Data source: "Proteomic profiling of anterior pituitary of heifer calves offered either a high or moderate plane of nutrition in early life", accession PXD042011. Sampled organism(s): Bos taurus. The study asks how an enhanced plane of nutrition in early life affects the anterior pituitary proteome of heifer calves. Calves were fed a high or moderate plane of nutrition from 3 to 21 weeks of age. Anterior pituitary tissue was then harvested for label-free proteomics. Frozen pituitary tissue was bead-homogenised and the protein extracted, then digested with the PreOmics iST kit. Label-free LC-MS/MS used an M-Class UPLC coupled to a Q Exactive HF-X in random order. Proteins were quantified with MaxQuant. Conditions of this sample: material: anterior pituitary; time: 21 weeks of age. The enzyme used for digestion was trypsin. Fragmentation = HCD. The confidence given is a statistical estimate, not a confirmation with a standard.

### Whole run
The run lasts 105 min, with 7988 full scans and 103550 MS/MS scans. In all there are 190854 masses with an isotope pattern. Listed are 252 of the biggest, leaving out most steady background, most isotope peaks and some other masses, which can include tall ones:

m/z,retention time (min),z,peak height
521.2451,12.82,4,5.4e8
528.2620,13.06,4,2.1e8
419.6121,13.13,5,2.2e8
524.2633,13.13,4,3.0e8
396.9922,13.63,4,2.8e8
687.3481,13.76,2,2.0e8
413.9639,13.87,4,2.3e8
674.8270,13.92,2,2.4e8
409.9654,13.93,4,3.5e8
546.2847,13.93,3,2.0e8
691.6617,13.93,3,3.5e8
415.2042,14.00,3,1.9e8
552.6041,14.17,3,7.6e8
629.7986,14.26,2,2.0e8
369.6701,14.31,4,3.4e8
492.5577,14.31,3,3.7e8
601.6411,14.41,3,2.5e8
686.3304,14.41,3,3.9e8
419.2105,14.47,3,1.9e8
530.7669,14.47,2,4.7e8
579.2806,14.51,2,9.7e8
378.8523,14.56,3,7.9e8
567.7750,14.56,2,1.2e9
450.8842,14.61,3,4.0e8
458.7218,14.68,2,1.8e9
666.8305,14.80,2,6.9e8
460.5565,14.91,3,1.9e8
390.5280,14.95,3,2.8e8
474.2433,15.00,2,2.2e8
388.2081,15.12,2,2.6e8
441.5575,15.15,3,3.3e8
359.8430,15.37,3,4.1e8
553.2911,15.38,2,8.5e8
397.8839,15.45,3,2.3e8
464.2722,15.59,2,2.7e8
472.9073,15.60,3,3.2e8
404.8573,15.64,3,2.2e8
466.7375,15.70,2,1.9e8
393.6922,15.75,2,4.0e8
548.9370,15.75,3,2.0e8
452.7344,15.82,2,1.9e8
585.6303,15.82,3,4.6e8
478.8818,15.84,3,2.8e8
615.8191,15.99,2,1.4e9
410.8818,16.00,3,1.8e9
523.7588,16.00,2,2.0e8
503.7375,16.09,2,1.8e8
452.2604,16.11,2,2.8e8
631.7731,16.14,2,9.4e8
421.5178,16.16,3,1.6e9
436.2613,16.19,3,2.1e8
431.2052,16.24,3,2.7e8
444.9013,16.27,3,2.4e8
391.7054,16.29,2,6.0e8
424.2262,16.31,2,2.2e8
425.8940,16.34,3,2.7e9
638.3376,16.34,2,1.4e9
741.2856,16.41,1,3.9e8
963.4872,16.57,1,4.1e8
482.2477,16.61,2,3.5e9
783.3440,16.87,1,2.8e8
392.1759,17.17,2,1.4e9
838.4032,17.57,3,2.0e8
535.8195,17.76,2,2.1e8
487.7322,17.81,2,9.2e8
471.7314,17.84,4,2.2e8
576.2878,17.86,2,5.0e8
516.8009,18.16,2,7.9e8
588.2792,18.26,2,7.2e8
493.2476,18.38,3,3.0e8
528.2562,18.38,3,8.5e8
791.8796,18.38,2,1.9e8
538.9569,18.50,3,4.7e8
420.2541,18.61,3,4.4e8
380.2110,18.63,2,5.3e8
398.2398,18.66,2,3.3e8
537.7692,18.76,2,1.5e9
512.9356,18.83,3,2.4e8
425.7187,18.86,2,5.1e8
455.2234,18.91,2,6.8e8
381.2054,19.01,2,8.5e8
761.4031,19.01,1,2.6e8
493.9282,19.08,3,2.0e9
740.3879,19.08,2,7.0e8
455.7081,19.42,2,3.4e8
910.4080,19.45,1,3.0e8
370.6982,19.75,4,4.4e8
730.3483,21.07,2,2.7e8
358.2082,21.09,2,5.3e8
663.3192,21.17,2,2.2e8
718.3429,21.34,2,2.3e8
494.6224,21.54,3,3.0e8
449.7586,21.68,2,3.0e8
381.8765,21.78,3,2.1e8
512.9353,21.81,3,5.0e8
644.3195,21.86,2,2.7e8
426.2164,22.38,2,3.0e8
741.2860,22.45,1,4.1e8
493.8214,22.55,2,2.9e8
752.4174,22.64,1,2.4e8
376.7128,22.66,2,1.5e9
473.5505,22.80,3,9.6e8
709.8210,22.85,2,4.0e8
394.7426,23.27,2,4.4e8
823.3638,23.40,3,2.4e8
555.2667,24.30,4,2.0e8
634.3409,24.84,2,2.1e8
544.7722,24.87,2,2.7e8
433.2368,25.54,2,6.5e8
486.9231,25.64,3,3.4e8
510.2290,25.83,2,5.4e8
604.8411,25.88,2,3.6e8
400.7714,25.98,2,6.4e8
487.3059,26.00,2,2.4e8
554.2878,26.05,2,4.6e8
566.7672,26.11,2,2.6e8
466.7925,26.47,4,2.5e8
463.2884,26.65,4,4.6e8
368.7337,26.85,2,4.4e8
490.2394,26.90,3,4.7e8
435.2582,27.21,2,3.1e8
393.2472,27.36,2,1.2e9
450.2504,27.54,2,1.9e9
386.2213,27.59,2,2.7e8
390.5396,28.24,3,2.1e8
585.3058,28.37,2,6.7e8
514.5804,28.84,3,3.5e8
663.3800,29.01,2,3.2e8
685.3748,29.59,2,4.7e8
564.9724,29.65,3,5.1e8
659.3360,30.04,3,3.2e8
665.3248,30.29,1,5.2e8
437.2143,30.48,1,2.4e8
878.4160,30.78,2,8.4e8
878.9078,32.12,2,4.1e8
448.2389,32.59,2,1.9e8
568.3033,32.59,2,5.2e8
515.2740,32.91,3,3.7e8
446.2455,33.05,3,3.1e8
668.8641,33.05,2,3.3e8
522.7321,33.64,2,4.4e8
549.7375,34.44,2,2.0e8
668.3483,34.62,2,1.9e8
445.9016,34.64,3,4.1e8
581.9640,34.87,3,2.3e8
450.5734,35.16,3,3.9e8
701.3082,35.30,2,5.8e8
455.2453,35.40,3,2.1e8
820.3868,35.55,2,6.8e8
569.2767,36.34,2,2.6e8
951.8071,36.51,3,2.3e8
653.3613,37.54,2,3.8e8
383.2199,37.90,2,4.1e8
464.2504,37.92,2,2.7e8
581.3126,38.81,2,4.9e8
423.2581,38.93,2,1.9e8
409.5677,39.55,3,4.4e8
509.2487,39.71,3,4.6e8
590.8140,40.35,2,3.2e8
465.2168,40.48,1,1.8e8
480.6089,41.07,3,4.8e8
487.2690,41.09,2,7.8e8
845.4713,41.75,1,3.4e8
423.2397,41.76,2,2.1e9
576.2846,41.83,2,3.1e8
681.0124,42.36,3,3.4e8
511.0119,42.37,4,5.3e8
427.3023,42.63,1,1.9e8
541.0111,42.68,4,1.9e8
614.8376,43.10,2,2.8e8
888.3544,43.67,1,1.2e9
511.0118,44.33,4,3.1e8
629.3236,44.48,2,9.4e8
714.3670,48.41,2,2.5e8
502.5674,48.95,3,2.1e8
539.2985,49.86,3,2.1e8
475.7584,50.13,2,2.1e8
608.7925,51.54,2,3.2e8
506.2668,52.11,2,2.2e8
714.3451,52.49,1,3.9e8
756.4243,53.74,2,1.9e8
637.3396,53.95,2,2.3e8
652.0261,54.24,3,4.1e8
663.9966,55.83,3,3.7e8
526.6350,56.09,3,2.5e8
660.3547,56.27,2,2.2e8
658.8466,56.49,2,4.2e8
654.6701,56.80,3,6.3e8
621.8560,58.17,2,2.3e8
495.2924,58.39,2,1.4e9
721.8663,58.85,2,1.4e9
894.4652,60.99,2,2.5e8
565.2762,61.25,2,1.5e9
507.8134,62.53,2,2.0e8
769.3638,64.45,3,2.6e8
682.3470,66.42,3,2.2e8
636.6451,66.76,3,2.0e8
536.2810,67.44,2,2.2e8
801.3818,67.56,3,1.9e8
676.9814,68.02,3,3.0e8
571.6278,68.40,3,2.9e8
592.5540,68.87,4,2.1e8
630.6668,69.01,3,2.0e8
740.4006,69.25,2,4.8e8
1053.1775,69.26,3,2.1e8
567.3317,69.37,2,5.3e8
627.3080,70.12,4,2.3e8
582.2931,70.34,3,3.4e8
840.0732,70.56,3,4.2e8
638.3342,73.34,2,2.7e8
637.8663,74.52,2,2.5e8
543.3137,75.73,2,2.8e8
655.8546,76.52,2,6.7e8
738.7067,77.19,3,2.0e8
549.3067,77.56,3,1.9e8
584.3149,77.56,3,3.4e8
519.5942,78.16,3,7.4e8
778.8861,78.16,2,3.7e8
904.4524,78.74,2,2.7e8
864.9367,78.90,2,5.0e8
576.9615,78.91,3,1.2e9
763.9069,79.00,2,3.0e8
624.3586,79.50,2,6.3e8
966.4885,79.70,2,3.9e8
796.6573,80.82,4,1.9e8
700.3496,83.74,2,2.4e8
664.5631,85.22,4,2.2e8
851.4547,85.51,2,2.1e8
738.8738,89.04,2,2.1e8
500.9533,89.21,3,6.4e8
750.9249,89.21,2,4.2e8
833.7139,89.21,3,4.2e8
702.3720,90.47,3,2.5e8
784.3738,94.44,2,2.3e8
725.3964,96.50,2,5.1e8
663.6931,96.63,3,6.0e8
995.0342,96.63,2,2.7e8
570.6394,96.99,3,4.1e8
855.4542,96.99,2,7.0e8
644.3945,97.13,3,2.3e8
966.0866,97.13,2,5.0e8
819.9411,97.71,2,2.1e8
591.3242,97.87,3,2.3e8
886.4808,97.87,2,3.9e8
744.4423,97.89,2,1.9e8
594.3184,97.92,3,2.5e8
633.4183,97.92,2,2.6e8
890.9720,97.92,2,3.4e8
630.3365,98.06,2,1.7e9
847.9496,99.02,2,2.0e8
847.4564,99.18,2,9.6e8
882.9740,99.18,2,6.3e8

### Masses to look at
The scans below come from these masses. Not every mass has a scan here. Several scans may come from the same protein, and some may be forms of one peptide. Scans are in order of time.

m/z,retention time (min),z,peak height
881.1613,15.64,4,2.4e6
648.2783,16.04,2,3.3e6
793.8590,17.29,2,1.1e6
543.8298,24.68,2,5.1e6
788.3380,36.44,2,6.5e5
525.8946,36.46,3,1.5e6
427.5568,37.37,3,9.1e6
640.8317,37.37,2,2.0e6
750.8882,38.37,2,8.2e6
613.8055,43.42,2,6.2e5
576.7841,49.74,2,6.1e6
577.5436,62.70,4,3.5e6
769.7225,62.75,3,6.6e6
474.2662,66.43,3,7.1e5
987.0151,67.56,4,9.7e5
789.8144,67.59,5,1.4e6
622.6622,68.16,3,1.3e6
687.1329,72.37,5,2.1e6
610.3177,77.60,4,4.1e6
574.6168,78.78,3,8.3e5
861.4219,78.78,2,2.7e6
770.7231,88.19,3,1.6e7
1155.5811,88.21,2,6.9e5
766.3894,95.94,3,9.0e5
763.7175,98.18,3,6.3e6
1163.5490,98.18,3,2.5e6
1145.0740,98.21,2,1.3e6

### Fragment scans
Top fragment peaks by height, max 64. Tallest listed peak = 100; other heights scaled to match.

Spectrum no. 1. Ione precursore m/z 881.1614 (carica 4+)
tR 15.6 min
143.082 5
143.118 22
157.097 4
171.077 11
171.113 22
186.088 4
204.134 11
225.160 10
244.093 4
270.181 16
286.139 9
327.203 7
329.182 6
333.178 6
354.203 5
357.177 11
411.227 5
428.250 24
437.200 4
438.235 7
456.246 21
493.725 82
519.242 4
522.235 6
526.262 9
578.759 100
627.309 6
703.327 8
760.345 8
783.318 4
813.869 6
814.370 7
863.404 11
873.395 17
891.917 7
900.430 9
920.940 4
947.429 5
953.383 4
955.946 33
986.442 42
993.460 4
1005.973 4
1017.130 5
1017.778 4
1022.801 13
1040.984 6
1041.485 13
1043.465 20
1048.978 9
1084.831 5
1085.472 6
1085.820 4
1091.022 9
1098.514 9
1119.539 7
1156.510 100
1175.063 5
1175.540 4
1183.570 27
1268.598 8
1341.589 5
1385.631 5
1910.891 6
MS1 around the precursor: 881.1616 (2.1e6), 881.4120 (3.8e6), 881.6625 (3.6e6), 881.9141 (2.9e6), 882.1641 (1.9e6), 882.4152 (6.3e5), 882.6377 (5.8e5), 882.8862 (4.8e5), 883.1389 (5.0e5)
Ions assigned: no assignments
Ranking: unassigned

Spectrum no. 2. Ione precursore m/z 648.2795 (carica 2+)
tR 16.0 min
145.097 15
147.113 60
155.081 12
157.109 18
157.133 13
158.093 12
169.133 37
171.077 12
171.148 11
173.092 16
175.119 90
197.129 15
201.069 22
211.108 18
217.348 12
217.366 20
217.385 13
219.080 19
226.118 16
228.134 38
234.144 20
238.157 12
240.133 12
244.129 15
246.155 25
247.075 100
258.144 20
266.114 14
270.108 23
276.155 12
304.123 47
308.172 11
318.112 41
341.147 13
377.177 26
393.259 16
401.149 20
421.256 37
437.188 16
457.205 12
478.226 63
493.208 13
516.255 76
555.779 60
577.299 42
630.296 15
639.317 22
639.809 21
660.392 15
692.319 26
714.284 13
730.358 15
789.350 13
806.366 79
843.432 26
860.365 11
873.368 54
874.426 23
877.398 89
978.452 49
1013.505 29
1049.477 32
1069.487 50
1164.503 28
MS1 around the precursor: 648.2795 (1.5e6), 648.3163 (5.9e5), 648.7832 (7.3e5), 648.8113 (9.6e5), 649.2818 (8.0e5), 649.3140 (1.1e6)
Ions assigned:
145.097	internal-AT-CO
155.081	internal-AT-H2O
157.109	y1-H2O+
158.093	y1-NH3+
173.092	internal-AT
175.119	y1+
219.080	a2+
226.118	internal-ATA-H2O
244.129	internal-ATA
247.075	b2+
318.112	b3+
377.177	y3+
401.149	b4-H2O+
478.226	y4+
577.299	y5+
692.319	y6+
789.350	y7-NH3+
806.366	y7+
860.365	y8-NH3+
877.398	y8+
978.452	y9+
1049.477	y10+
1164.503	y11+
Ranking:
#1 MDATANDVTSDR | 99%
Protein: Protein disulfide-isomerase A4 (PDIA4, Q29RV1)

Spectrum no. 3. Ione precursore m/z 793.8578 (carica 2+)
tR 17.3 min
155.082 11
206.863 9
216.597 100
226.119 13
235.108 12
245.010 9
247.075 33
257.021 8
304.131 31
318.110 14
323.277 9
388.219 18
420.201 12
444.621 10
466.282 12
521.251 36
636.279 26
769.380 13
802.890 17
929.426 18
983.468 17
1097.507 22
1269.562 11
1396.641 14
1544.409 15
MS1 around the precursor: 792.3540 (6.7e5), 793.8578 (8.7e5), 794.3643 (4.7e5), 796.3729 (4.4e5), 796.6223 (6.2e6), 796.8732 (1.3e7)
Compared with scan 2, this peptide measures about 291.16 Da heavier. The peaks in common include that scan's b2+ and b3+. Shifted by that mass: scan 2's y1+ to 466.282 (y3+ here), y4+ to 769.380 (y6+ here), y6+ to 983.468 (y8+ here), y7+ to 1097.507 (y9+ here).
Ions assigned:
247.075	b2+
318.110	b3+
466.282	y3+
769.380	y6+
983.468	y8+
1097.507	y9+
Ranking:
#1 MDATANDVTSDRYK | 90%
Protein: Protein disulfide-isomerase A4 (PDIA4, Q29RV1)

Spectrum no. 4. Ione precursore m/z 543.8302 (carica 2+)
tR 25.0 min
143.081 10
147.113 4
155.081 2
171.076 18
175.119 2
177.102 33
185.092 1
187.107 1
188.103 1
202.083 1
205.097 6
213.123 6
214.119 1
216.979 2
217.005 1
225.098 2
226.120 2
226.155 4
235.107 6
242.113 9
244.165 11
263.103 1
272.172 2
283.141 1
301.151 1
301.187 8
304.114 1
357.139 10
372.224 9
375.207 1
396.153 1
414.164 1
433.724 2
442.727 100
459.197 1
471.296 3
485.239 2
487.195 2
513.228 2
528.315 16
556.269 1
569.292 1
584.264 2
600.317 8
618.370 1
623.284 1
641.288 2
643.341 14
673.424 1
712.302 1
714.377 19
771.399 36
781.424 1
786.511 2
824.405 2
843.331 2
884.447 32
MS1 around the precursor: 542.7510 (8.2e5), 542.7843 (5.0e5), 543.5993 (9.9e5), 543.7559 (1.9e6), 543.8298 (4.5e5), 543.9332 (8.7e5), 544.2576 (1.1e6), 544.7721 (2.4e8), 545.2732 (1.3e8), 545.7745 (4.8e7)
Ions assigned:
147.113	y1+
202.083	b2+
283.141	b3-H2O+
301.151	b3+
673.424	y6+
786.511	y7+
Ranking:
#1 NSVLLIKGDK | 90%
Protein: Hemopexin (HPX, Q3SZV7)

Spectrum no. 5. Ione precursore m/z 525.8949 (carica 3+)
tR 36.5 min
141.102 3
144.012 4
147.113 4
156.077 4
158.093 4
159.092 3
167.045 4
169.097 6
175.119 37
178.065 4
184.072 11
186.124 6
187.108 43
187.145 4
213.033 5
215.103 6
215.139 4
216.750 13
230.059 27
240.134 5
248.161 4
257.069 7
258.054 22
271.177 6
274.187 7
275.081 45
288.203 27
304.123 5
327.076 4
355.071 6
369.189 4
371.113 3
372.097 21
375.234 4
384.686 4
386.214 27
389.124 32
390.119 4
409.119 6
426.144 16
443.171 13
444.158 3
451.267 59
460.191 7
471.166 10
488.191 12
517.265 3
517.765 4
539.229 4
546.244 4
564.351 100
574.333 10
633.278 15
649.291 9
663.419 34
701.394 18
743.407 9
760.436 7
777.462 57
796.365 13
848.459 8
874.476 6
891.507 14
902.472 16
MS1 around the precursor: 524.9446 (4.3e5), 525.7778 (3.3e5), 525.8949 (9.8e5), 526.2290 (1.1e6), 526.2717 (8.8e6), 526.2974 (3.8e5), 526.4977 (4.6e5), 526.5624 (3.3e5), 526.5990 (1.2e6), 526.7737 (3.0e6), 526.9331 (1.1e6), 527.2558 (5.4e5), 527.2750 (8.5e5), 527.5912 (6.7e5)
Ions assigned:
158.093	y1-NH3+
175.119	y1+
187.108	a2+
215.103	b2+
369.189	y3-NH3+
386.214	y3+
546.244	y4+
633.278	y5+
649.291	b5+
796.365	b6+
Ranking:
#1 DVRDYFM(+15.99)SC(+57.02)PNR | 99%
Protein: Hemopexin (HPX, Q3SZV7)
Likely also present: C(+57.02)NNVLYIR (2+), giving b2+ 275.081, y2+ 288.203, b3+ 389.124, y3+ 451.267, b4+ 488.191, y4+ 564.351, y5+ 663.419, y6+ 777.462, y7+ 891.507

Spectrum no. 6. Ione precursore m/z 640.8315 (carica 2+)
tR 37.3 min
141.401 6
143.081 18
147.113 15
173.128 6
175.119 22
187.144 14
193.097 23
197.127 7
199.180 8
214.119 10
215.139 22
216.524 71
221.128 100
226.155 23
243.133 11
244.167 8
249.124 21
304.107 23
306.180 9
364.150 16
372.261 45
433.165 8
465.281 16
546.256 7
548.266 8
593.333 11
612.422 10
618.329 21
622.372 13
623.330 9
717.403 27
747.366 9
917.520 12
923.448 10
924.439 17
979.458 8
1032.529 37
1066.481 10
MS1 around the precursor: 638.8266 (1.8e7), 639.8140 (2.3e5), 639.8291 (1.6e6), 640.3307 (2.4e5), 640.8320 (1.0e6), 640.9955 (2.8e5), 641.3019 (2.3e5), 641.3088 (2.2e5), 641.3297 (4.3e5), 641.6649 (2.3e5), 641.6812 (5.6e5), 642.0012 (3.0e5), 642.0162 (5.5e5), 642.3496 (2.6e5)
Ions assigned:
147.113	y1+
221.128	a2+
226.155	internal-PK
249.124	b2+
364.150	b3+
372.261	y3+
433.165	b4-H2O+
546.256	b5-H2O+
618.329	y5+
717.403	y6+
917.520	y8+
1032.529	y9+
Ranking:
#1 TFDSIVMDPKK | 99%
Protein: Protein disulfide-isomerase A4 (PDIA4, Q29RV1)

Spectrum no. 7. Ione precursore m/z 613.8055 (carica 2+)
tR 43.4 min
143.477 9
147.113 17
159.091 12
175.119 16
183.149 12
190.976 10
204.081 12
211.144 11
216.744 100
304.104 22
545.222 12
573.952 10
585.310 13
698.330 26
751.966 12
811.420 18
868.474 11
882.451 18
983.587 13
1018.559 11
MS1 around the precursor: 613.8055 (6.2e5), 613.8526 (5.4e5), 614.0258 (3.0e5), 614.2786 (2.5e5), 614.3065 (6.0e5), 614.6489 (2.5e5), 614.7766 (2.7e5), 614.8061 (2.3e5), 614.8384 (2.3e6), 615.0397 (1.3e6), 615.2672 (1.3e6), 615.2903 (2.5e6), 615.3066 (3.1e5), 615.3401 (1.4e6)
Ions assigned:
175.119	y1+
698.330	y5+
811.420	y6+
882.451	y7+
Ranking:
#1 LAC(+57.02)ALYLC(+57.02)SR | 90%
Protein: Receptor-interacting serine/threonine-protein kinase 1 (RIPK1, A0AAF6DMH7)

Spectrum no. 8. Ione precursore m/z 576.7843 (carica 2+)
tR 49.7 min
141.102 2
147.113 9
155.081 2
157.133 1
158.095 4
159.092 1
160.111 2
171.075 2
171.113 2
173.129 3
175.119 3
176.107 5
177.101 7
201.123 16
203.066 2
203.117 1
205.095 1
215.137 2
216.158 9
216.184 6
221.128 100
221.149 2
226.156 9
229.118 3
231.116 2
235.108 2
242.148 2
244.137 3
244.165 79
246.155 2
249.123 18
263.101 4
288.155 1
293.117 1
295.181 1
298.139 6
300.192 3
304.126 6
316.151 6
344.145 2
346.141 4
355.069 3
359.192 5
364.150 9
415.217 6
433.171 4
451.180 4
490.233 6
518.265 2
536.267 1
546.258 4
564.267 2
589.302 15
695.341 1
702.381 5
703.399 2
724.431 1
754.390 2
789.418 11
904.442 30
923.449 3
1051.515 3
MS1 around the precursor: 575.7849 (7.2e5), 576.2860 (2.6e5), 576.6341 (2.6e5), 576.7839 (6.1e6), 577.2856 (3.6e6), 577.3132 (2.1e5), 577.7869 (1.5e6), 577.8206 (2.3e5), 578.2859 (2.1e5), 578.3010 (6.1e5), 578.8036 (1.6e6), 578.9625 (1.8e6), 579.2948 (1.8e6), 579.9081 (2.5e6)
Against scan 6, this peptide measures about 128.09 Da lighter. Recurring here: scan 6's b2+, b3+ and y1+. Moved by the same mass: that scan's y3+ to 244.165 (y2+ here), y5+ to 490.233 (y4+ here), y6+ to 589.302 (y5+ here), y8+ to 789.418 (y7+ here), y9+ to 904.442 (y8+ here).
Ions assigned:
147.113	y1+
173.129	internal-SI-CO
201.123	internal-SI
203.066	internal-DS
221.128	a2+
226.156	y2-H2O+
231.116	b2-H2O+
235.108	internal-FD-CO
244.165	y2+
249.123	b2+
263.101	internal-FD
298.139	internal-DSI-H2O
300.192	internal-SIV
316.151	internal-DSI
346.141	b3-H2O+
359.192	y3+
364.150	b3+
415.217	internal-DSIV
433.171	b4-H2O+
451.180	b4+
490.233	y4+
546.258	b5-H2O+
564.267	b5+
589.302	y5+
702.381	y6+
789.418	y7+
904.442	y8+
1051.515	y9+
Ranking:
#1 TFDSIVMDPK | 99%
Protein: Protein disulfide-isomerase A4 (PDIA4, Q29RV1)

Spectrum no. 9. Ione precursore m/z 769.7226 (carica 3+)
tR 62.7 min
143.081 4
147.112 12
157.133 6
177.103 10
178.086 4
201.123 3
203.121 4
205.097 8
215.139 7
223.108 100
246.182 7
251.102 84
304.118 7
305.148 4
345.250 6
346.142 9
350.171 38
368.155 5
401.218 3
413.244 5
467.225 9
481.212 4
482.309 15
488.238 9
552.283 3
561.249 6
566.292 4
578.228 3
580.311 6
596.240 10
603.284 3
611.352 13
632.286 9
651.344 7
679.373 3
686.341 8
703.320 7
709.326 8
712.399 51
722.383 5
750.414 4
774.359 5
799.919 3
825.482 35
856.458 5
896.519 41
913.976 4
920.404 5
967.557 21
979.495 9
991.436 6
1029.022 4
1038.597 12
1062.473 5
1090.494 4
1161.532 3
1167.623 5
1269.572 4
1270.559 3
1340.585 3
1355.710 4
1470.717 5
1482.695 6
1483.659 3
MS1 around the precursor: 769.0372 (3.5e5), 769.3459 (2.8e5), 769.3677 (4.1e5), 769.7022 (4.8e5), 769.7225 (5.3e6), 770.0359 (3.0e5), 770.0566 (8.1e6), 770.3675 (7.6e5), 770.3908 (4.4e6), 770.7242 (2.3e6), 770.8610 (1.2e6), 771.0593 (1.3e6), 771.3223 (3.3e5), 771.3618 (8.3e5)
Ions assigned:
143.081	internal-AA
147.112	y1+
215.139	internal-IT
223.108	a2+
246.182	y2+
251.102	b2+
345.250	y3+
346.142	internal-VMD
350.171	b3+
368.155	internal-TEH
413.244	y7++
467.225	internal-TEHV
481.212	b4+
482.309	y4+
578.228	b5-H2O+
596.240	b5+
611.352	y5+
709.326	b6+
712.399	y6+
799.919	y15++
825.482	y7+
856.458	y16++
896.519	y8+
913.976	y17++
967.557	y9+
979.495	y18++
1029.022	y19++
1038.597	y10+
1167.623	y11+
1269.572	b11+
1340.585	b12+
1355.710	y13+
1482.695	b14+
Ranking:
#1 SYVMDIKDSTEAAAITEHVVK | 99%
Protein: Protein disulfide-isomerase A4 (PDIA4, Q29RV1)

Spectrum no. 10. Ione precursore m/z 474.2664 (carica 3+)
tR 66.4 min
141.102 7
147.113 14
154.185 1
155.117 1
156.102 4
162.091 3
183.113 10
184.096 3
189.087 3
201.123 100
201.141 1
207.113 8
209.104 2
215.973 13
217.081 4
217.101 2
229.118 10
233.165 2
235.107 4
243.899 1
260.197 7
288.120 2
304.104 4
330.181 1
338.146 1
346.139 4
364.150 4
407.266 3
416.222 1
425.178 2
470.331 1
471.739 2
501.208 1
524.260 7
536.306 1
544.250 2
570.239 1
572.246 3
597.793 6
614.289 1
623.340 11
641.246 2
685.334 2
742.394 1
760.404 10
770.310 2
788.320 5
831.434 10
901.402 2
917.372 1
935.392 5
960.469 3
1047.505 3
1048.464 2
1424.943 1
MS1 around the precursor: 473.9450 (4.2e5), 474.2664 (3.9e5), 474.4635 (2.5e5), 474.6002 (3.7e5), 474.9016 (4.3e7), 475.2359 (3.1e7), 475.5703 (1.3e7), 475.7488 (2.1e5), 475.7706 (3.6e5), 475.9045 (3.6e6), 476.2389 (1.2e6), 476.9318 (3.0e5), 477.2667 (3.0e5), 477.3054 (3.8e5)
Ions assigned: no assignments
Ranking: no confident match
Seems to contain ions of: DLFSEAHSEFLK (3+), giving y1+ 147.113, b2+ 229.118, y2+ 260.197, y3+ 407.266, y4+ 536.306, y5+ 623.340, y6+ 760.404, y7+ 831.434, y9+ 1047.505

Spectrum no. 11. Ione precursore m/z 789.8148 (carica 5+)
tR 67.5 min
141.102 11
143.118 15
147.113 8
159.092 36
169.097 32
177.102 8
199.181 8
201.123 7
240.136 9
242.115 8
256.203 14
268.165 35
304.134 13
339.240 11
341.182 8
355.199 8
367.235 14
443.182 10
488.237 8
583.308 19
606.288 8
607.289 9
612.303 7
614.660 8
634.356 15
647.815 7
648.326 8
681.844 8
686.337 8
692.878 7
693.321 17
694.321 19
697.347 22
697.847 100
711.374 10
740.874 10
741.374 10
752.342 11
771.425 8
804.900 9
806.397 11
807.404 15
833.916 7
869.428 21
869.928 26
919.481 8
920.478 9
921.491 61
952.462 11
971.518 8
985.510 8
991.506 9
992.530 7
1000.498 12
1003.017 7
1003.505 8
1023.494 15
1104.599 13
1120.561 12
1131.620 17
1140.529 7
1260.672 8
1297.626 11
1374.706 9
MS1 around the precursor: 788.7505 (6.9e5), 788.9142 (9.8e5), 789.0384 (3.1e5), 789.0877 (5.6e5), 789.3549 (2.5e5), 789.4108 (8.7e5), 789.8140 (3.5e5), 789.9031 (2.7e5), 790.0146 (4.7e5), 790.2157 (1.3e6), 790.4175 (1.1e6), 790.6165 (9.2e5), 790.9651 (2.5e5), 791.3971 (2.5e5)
Ions assigned:
147.113	y1+
159.092	Imm-W
240.136	internal-APA
242.115	internal-PGS
268.165	internal-PAV
341.182	internal-VPGS
355.199	internal-PGSL
367.235	internal-PAVV
583.308	internal-PGSLID
612.303	b11++
614.660	y17+++
634.356	y5+
647.815	b12++
697.347	b13++
740.874	b14++
741.374	b14++ 13C
833.916	b15++
869.428	b16++
869.928	b16++ 13C
921.491	y17++
1003.017	b19++
1104.599	y21++
1120.561	b22-H2O++
1131.620	y10+
1374.706	y12+
Ranking:
#1 KINNAHTIGC(+57.02)NAVSWAPAVVPGSLIDQPSGQKPNYIK | 90%
Protein: Protein SEC13 homolog (SEC13, Q3ZCC9)

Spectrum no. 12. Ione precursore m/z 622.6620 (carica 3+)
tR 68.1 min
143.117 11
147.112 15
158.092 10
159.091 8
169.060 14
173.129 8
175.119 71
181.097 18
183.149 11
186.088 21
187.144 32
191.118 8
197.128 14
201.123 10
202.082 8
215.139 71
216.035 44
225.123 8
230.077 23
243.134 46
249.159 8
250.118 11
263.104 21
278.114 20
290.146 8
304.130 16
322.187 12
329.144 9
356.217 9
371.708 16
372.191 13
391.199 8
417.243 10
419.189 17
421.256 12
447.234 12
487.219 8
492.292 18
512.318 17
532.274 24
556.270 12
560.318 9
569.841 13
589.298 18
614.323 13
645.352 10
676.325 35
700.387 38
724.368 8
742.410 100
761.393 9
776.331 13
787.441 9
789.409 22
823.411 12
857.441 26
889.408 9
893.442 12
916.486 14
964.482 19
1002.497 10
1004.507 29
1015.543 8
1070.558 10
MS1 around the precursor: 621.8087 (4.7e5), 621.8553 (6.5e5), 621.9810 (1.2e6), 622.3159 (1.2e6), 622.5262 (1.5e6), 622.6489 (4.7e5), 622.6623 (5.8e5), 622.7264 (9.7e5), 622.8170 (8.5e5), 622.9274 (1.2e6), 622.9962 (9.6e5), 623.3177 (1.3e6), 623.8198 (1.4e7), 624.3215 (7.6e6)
Ions assigned:
158.092	y1-NH3+
175.119	y1+
417.243	y3+
447.234	b8++
532.274	y4+
589.298	y5+
676.325	y6+
761.393	b7-NH3+
789.409	y7+
893.442	b8+
964.482	b9+
1070.558	y10-H2O+
Ranking:
#1 ERNPPLADALLSGDLER | 99%
Protein: DNA damage inducible 1 homolog 2 (DDI2, G3MYQ6)

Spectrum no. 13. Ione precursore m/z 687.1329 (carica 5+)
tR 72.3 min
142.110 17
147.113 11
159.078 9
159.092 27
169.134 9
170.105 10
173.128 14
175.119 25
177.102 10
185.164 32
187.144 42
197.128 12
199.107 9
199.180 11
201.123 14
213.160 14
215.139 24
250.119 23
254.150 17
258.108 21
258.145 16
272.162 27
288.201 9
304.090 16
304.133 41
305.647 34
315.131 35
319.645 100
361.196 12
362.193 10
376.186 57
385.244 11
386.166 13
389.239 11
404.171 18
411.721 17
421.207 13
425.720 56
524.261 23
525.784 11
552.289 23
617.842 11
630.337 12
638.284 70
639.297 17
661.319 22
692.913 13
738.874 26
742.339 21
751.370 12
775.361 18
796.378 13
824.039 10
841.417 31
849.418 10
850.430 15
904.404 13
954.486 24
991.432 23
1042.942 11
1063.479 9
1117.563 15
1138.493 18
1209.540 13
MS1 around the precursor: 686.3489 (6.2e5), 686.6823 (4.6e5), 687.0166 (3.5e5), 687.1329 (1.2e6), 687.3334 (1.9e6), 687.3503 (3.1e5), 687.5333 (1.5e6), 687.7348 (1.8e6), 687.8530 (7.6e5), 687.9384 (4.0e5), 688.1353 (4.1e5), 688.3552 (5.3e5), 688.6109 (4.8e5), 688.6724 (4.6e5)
Ions assigned:
159.078	internal-SA
159.092	Imm-W
173.128	internal-LS-CO
175.119	y1+
185.164	internal-LV-CO
201.123	internal-LS
213.160	internal-LV
254.150	internal-LSA-H2O
272.162	internal-LSA
319.645	b5++
361.196	y2+
376.186	b6++
385.244	internal-LSAL
386.166	b3-H2O+
404.171	b3+
425.720	b7++
524.261	y3+
525.784	b9++
552.289	b10-H2O++
617.842	b11++
638.284	b5+
661.319	y4+
751.370	b6+
775.361	y5+
850.430	b7+
904.404	y6+
991.432	y7+
1042.942	y17++
1138.493	y8+
1209.540	y9+
Ranking:
#1 RC(+57.02)SPHLVLSALLSDNHSATYAFSENHYWR | 99%
Protein: Hemopexin (HPX, Q3SZV7)

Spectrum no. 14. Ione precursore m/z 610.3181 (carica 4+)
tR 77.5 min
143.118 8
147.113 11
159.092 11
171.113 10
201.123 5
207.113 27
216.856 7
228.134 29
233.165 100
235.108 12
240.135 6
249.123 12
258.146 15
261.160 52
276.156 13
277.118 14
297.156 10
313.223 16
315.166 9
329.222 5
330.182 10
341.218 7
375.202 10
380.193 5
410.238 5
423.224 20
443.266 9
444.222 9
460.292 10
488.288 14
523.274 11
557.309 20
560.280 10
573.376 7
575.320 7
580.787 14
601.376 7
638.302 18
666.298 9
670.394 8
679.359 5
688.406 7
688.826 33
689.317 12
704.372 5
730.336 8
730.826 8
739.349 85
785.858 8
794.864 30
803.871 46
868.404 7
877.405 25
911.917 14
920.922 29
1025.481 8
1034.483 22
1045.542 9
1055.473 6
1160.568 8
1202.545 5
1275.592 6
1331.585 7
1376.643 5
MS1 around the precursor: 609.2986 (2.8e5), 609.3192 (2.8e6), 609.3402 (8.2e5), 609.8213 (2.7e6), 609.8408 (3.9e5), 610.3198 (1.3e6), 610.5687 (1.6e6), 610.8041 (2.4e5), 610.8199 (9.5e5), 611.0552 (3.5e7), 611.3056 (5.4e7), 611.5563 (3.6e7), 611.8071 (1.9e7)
Ions assigned:
147.113	y1+
159.092	Imm-W
380.193	b3+
444.222	b7-NH3++
679.359	b5+
Ranking:
#1 IEHLWPQGPSTVDAAFLWDKK | 60%
Protein: Hemopexin (HPX, Q3SZV7), if the peptide is right

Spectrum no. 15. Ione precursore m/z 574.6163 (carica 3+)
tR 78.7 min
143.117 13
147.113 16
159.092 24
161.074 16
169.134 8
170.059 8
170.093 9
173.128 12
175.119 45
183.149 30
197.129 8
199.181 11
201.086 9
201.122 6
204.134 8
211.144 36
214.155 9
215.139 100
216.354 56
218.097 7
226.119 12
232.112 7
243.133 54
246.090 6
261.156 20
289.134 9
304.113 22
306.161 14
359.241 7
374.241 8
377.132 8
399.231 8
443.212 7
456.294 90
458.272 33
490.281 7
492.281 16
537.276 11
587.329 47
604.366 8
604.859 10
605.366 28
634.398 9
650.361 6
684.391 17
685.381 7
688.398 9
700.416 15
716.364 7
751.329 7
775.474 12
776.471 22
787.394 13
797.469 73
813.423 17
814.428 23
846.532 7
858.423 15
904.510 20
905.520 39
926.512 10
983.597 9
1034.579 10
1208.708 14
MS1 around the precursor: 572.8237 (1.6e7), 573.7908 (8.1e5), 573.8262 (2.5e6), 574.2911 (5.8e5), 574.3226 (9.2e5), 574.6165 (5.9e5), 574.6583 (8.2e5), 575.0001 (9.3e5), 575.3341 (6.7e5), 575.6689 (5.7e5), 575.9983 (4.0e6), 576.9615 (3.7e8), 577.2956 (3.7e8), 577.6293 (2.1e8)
Ions assigned:
175.119	y1+
218.097	a2+
246.090	b2+
377.132	b3+
458.272	y4+
716.364	y6+
751.329	b6+
787.394	y7+
858.423	y8+
Ranking:
#1 NMMFQVLAAEEPSVR | 90%
Protein: Sepiapterin reductase (SPR, Q17QK8)
Likely also present: LKEAELLEPLMPAIR (3+), giving y3+ 359.241, y4+ 456.294, y5+ 587.329, b6+ 684.391, y6+ 700.416, y7+ 797.469, y8+ 926.512

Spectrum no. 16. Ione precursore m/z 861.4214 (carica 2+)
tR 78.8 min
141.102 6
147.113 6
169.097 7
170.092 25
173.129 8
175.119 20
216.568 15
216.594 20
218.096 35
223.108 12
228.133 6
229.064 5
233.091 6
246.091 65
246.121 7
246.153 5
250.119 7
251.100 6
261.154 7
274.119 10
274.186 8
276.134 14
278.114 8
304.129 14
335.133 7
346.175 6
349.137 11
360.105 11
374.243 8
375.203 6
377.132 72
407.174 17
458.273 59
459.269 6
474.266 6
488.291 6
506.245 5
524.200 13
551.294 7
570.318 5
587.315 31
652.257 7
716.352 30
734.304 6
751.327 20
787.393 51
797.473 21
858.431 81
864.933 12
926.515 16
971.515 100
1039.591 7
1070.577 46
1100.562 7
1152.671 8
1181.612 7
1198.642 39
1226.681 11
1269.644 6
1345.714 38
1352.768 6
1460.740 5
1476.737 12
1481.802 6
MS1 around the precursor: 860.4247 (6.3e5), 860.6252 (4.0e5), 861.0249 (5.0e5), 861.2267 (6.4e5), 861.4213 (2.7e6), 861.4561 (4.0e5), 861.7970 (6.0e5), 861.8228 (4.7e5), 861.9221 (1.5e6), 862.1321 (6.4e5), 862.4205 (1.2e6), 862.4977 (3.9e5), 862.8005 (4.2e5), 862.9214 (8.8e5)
Same neutral mass as scan 15, at another charge and at about the same time. The peaks in common include that scan's b2+, b3+, b6+, y1+, y4+, y6+, y7+ and y8+.
Ions assigned:
175.119	y1+
218.096	a2+
228.133	internal-QV
229.064	b2-NH3+
246.091	b2+
274.186	y2+
276.134	internal-FQ
349.137	a3+
360.105	b3-NH3+
375.203	internal-FQV
377.132	b3+
407.174	internal-MFQ
458.273	y4+
506.245	internal-MFQV
524.200	b4+
587.315	y5+
652.257	b5+
716.352	y6+
734.304	b6-NH3+
751.327	b6+
787.393	y7+
858.431	y8+
971.515	y9+
1070.577	y10+
1181.612	y11-NH3+
1198.642	y11+
1345.714	y12+
Ranking:
#1 NMMFQVLAAEEPSVR | 99%
Protein: Sepiapterin reductase (SPR, Q17QK8)

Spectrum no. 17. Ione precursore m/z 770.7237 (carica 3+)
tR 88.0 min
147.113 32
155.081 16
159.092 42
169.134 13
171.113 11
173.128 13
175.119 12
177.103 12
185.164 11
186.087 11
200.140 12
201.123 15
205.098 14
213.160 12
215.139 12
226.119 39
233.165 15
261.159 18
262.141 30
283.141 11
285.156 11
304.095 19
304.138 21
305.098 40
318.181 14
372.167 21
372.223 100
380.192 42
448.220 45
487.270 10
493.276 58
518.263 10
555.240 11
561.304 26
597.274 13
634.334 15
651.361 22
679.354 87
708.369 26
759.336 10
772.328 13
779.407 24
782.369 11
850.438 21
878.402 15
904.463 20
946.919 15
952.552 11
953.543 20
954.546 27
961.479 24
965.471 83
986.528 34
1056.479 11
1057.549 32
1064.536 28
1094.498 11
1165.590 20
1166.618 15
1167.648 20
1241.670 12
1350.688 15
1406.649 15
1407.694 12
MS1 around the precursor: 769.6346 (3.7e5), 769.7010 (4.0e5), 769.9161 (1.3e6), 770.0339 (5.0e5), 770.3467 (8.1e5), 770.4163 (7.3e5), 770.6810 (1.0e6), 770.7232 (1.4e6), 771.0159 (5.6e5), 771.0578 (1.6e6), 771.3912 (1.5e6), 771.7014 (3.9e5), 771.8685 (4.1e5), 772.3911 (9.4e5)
Ions assigned:
147.113	y1+
155.081	internal-GP
159.092	Imm-W
173.128	internal-TV-CO
186.087	internal-QG
201.123	internal-TV
215.139	a2+
226.119	internal-PQ
233.165	internal-FL-CO
261.159	internal-FL
262.141	y2+
283.141	internal-PQG
380.192	b3+
448.220	y3+
493.276	b4+
561.304	y4+
651.361	a5+
679.354	b5+
708.369	y5+
779.407	y6+
850.438	y7+
904.463	b7+
961.479	b8+
965.471	y8+
1064.536	y9+
1165.590	y10+
Ranking:
#1 IEHLWPQGPSTVDAAFLWDK | 99%
Protein: Hemopexin (HPX, Q3SZV7)

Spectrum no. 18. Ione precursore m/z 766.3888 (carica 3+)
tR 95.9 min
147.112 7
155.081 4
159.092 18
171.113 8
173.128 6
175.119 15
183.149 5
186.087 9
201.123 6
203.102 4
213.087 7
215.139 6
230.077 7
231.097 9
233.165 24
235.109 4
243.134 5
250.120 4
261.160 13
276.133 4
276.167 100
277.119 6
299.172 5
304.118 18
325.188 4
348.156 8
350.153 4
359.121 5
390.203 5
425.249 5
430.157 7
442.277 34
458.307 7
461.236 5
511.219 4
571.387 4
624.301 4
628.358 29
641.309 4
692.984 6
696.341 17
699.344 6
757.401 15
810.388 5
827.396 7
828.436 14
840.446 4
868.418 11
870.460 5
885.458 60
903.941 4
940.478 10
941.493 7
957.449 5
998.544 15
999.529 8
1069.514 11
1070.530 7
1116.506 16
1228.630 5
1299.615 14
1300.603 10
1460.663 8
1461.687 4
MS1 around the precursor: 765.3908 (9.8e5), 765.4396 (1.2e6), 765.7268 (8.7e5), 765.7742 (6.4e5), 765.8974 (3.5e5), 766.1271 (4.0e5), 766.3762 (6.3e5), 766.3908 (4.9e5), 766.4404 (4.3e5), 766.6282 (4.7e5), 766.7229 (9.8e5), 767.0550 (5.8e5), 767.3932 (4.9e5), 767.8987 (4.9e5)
Ions assigned:
155.081	internal-PG
159.092	Imm-W
171.113	internal-LG
175.119	y1+
203.102	internal-ET-CO
213.087	internal-ET-H2O
215.139	internal-LE-CO
230.077	b2+
231.097	internal-ET
243.134	internal-LE
359.121	b3+
425.249	y4-NH3+
430.157	b4+
442.277	y4+
628.358	y5+
641.309	b11-H2O++
699.344	b6+
757.401	y6+
827.396	b7+
828.436	y7+
885.458	y8+
940.478	b8+
998.544	y9+
1228.630	y11+
1299.615	b11+
Ranking:
#1 NDEALRQLETELGAEWPGLR | 99%
Protein: Sepiapterin reductase (SPR, Q17QK8)

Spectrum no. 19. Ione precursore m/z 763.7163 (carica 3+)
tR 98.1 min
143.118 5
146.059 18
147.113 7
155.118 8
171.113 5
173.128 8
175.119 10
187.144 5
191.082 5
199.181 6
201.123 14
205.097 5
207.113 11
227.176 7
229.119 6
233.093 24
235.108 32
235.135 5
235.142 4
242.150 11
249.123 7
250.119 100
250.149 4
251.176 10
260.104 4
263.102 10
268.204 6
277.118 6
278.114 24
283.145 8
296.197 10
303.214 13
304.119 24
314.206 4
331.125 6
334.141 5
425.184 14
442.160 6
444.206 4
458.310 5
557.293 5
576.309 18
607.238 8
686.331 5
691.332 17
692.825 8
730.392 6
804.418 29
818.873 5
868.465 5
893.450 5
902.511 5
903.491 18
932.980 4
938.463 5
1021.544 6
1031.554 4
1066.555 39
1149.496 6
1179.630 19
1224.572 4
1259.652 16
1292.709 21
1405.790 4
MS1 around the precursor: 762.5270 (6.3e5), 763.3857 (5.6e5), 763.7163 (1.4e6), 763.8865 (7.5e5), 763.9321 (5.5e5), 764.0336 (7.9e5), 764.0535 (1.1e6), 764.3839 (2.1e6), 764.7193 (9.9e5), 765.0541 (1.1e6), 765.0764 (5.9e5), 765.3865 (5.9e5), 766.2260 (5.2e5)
Ions assigned:
147.113	y1+
199.181	internal-IL-CO
201.123	internal-DI-CO
227.176	internal-IL
229.119	internal-DI
249.123	internal-FE-CO
250.119	a2+
260.104	b2-H2O+
277.118	internal-FE
278.114	b2+
303.214	y2+
331.125	internal-NTD
425.184	b3+
444.206	internal-NTDI
576.309	y5+
691.332	y6+
804.418	y7+
868.465	y15++
903.491	y8+
932.980	y16++
1066.555	y9+
1179.630	y10+
1292.709	y11+
1405.790	y12+
Ranking:
#1 NYFENTDILIYVIDSADRK | 99%
Protein: ADP-ribosylation factor-like protein 3 (ARL3, Q2TBW6)

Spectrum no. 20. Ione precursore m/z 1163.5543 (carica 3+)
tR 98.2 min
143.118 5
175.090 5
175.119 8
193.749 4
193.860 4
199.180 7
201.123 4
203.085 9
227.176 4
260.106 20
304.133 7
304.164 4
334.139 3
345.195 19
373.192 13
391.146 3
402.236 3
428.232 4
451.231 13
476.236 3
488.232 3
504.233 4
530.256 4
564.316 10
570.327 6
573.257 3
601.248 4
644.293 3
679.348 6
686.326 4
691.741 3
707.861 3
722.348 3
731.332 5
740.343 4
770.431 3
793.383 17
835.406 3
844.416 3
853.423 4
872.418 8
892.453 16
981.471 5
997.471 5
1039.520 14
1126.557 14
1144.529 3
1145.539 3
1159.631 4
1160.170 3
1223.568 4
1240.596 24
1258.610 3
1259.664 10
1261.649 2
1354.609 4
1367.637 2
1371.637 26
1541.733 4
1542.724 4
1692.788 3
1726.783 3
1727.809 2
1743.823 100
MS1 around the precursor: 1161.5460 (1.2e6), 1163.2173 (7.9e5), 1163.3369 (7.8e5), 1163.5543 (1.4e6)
Ions assigned: no assignments
Ranking: not identified

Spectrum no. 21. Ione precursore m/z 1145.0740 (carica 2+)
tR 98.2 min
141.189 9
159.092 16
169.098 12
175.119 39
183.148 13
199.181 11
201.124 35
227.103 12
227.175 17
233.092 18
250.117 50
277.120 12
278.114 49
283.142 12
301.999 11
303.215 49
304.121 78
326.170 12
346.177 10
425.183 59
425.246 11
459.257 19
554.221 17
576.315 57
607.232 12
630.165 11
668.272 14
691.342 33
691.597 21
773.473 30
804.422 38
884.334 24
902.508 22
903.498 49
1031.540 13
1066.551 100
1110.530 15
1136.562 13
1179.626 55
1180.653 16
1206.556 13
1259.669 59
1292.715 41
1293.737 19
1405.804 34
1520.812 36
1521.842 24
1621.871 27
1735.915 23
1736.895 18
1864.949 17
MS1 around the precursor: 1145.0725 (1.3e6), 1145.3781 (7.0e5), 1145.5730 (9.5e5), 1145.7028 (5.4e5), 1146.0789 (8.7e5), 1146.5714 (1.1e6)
Same neutral mass as scan 19, in a different charge state and at about the same time. Recurring here: that scan's y5+, y6+, y7+, y8+, y9+, y10+, y11+ and y12+.
Ions assigned:
199.181	internal-IL-CO
227.175	internal-IL
250.117	a2+
277.120	internal-FE
278.114	b2+
303.215	y2+
425.183	b3+
554.221	b4+
576.315	y5+
668.272	b5+
691.342	y6+
804.422	y7+
884.334	b7+
903.498	y8+
1066.551	y9+
1110.530	b9+
1136.562	precursor-NH3++
1179.626	y10+
1206.556	b10-NH3+
1292.715	y11+
1405.804	y12+
1520.812	y13+
1621.871	y14+
1735.915	y15+
1864.949	y16+
Ranking:
#1 NYFENTDILIYVIDSADRK | 99%
Protein: ADP-ribosylation factor-like protein 3 (ARL3, Q2TBW6)

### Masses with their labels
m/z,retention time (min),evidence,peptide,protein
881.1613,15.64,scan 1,unassigned,-
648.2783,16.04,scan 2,MDATANDVTSDR,PDIA4
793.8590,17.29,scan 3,MDATANDVTSDRYK,PDIA4
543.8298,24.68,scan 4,NSVLLIKGDK,HPX
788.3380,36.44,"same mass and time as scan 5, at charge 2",DVRDYFM(+15.99)SC(+57.02)PNR,HPX
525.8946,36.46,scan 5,DVRDYFM(+15.99)SC(+57.02)PNR,HPX
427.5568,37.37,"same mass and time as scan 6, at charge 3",TFDSIVMDPKK,PDIA4
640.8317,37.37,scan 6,TFDSIVMDPKK,PDIA4
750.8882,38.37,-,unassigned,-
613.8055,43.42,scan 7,LAC(+57.02)ALYLC(+57.02)SR,RIPK1
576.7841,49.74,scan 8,TFDSIVMDPK,PDIA4
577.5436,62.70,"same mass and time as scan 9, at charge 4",SYVMDIKDSTEAAAITEHVVK,PDIA4
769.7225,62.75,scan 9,SYVMDIKDSTEAAAITEHVVK,PDIA4
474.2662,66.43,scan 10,unassigned,-
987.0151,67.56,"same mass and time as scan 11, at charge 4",KINNAHTIGC(+57.02)NAVSWAPAVVPGSLIDQPSGQKPNYIK,SEC13
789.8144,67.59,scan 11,KINNAHTIGC(+57.02)NAVSWAPAVVPGSLIDQPSGQKPNYIK,SEC13
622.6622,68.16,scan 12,ERNPPLADALLSGDLER,DDI2
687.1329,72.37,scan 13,RC(+57.02)SPHLVLSALLSDNHSATYAFSENHYWR,HPX
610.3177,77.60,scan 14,IEHLWPQGPSTVDAAFLWDKK (uncertain),"HPX, if the peptide is right"
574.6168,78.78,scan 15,NMMFQVLAAEEPSVR,SPR
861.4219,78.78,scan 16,NMMFQVLAAEEPSVR,SPR
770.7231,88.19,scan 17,IEHLWPQGPSTVDAAFLWDK,HPX
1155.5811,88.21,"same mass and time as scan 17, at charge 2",IEHLWPQGPSTVDAAFLWDK,HPX
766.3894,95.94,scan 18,NDEALRQLETELGAEWPGLR,SPR
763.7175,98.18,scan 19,NYFENTDILIYVIDSADRK,ARL3
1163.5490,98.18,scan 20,unassigned,-
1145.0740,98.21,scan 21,NYFENTDILIYVIDSADRK,ARL3

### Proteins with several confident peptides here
- Scans 2, 3, 6, 8 and 9: 5 peptides of Protein disulfide-isomerase A4 (PDIA4, Q29RV1). These scans cover residues 370-390, 532-542 and 581-594 of its 643 residues.
- Scans 4, 5, 13 and 17: 4 peptides of Hemopexin (HPX, Q3SZV7). These scans cover residues 108-117, 224-235, 249-277 and 290-309 of its 459 residues. Scan 14 may belong here too.
- Scans 15, 16 and 18: 2 peptides of Sepiapterin reductase (SPR, Q17QK8). These scans cover residues 49-68 and 184-198 of its 267 residues.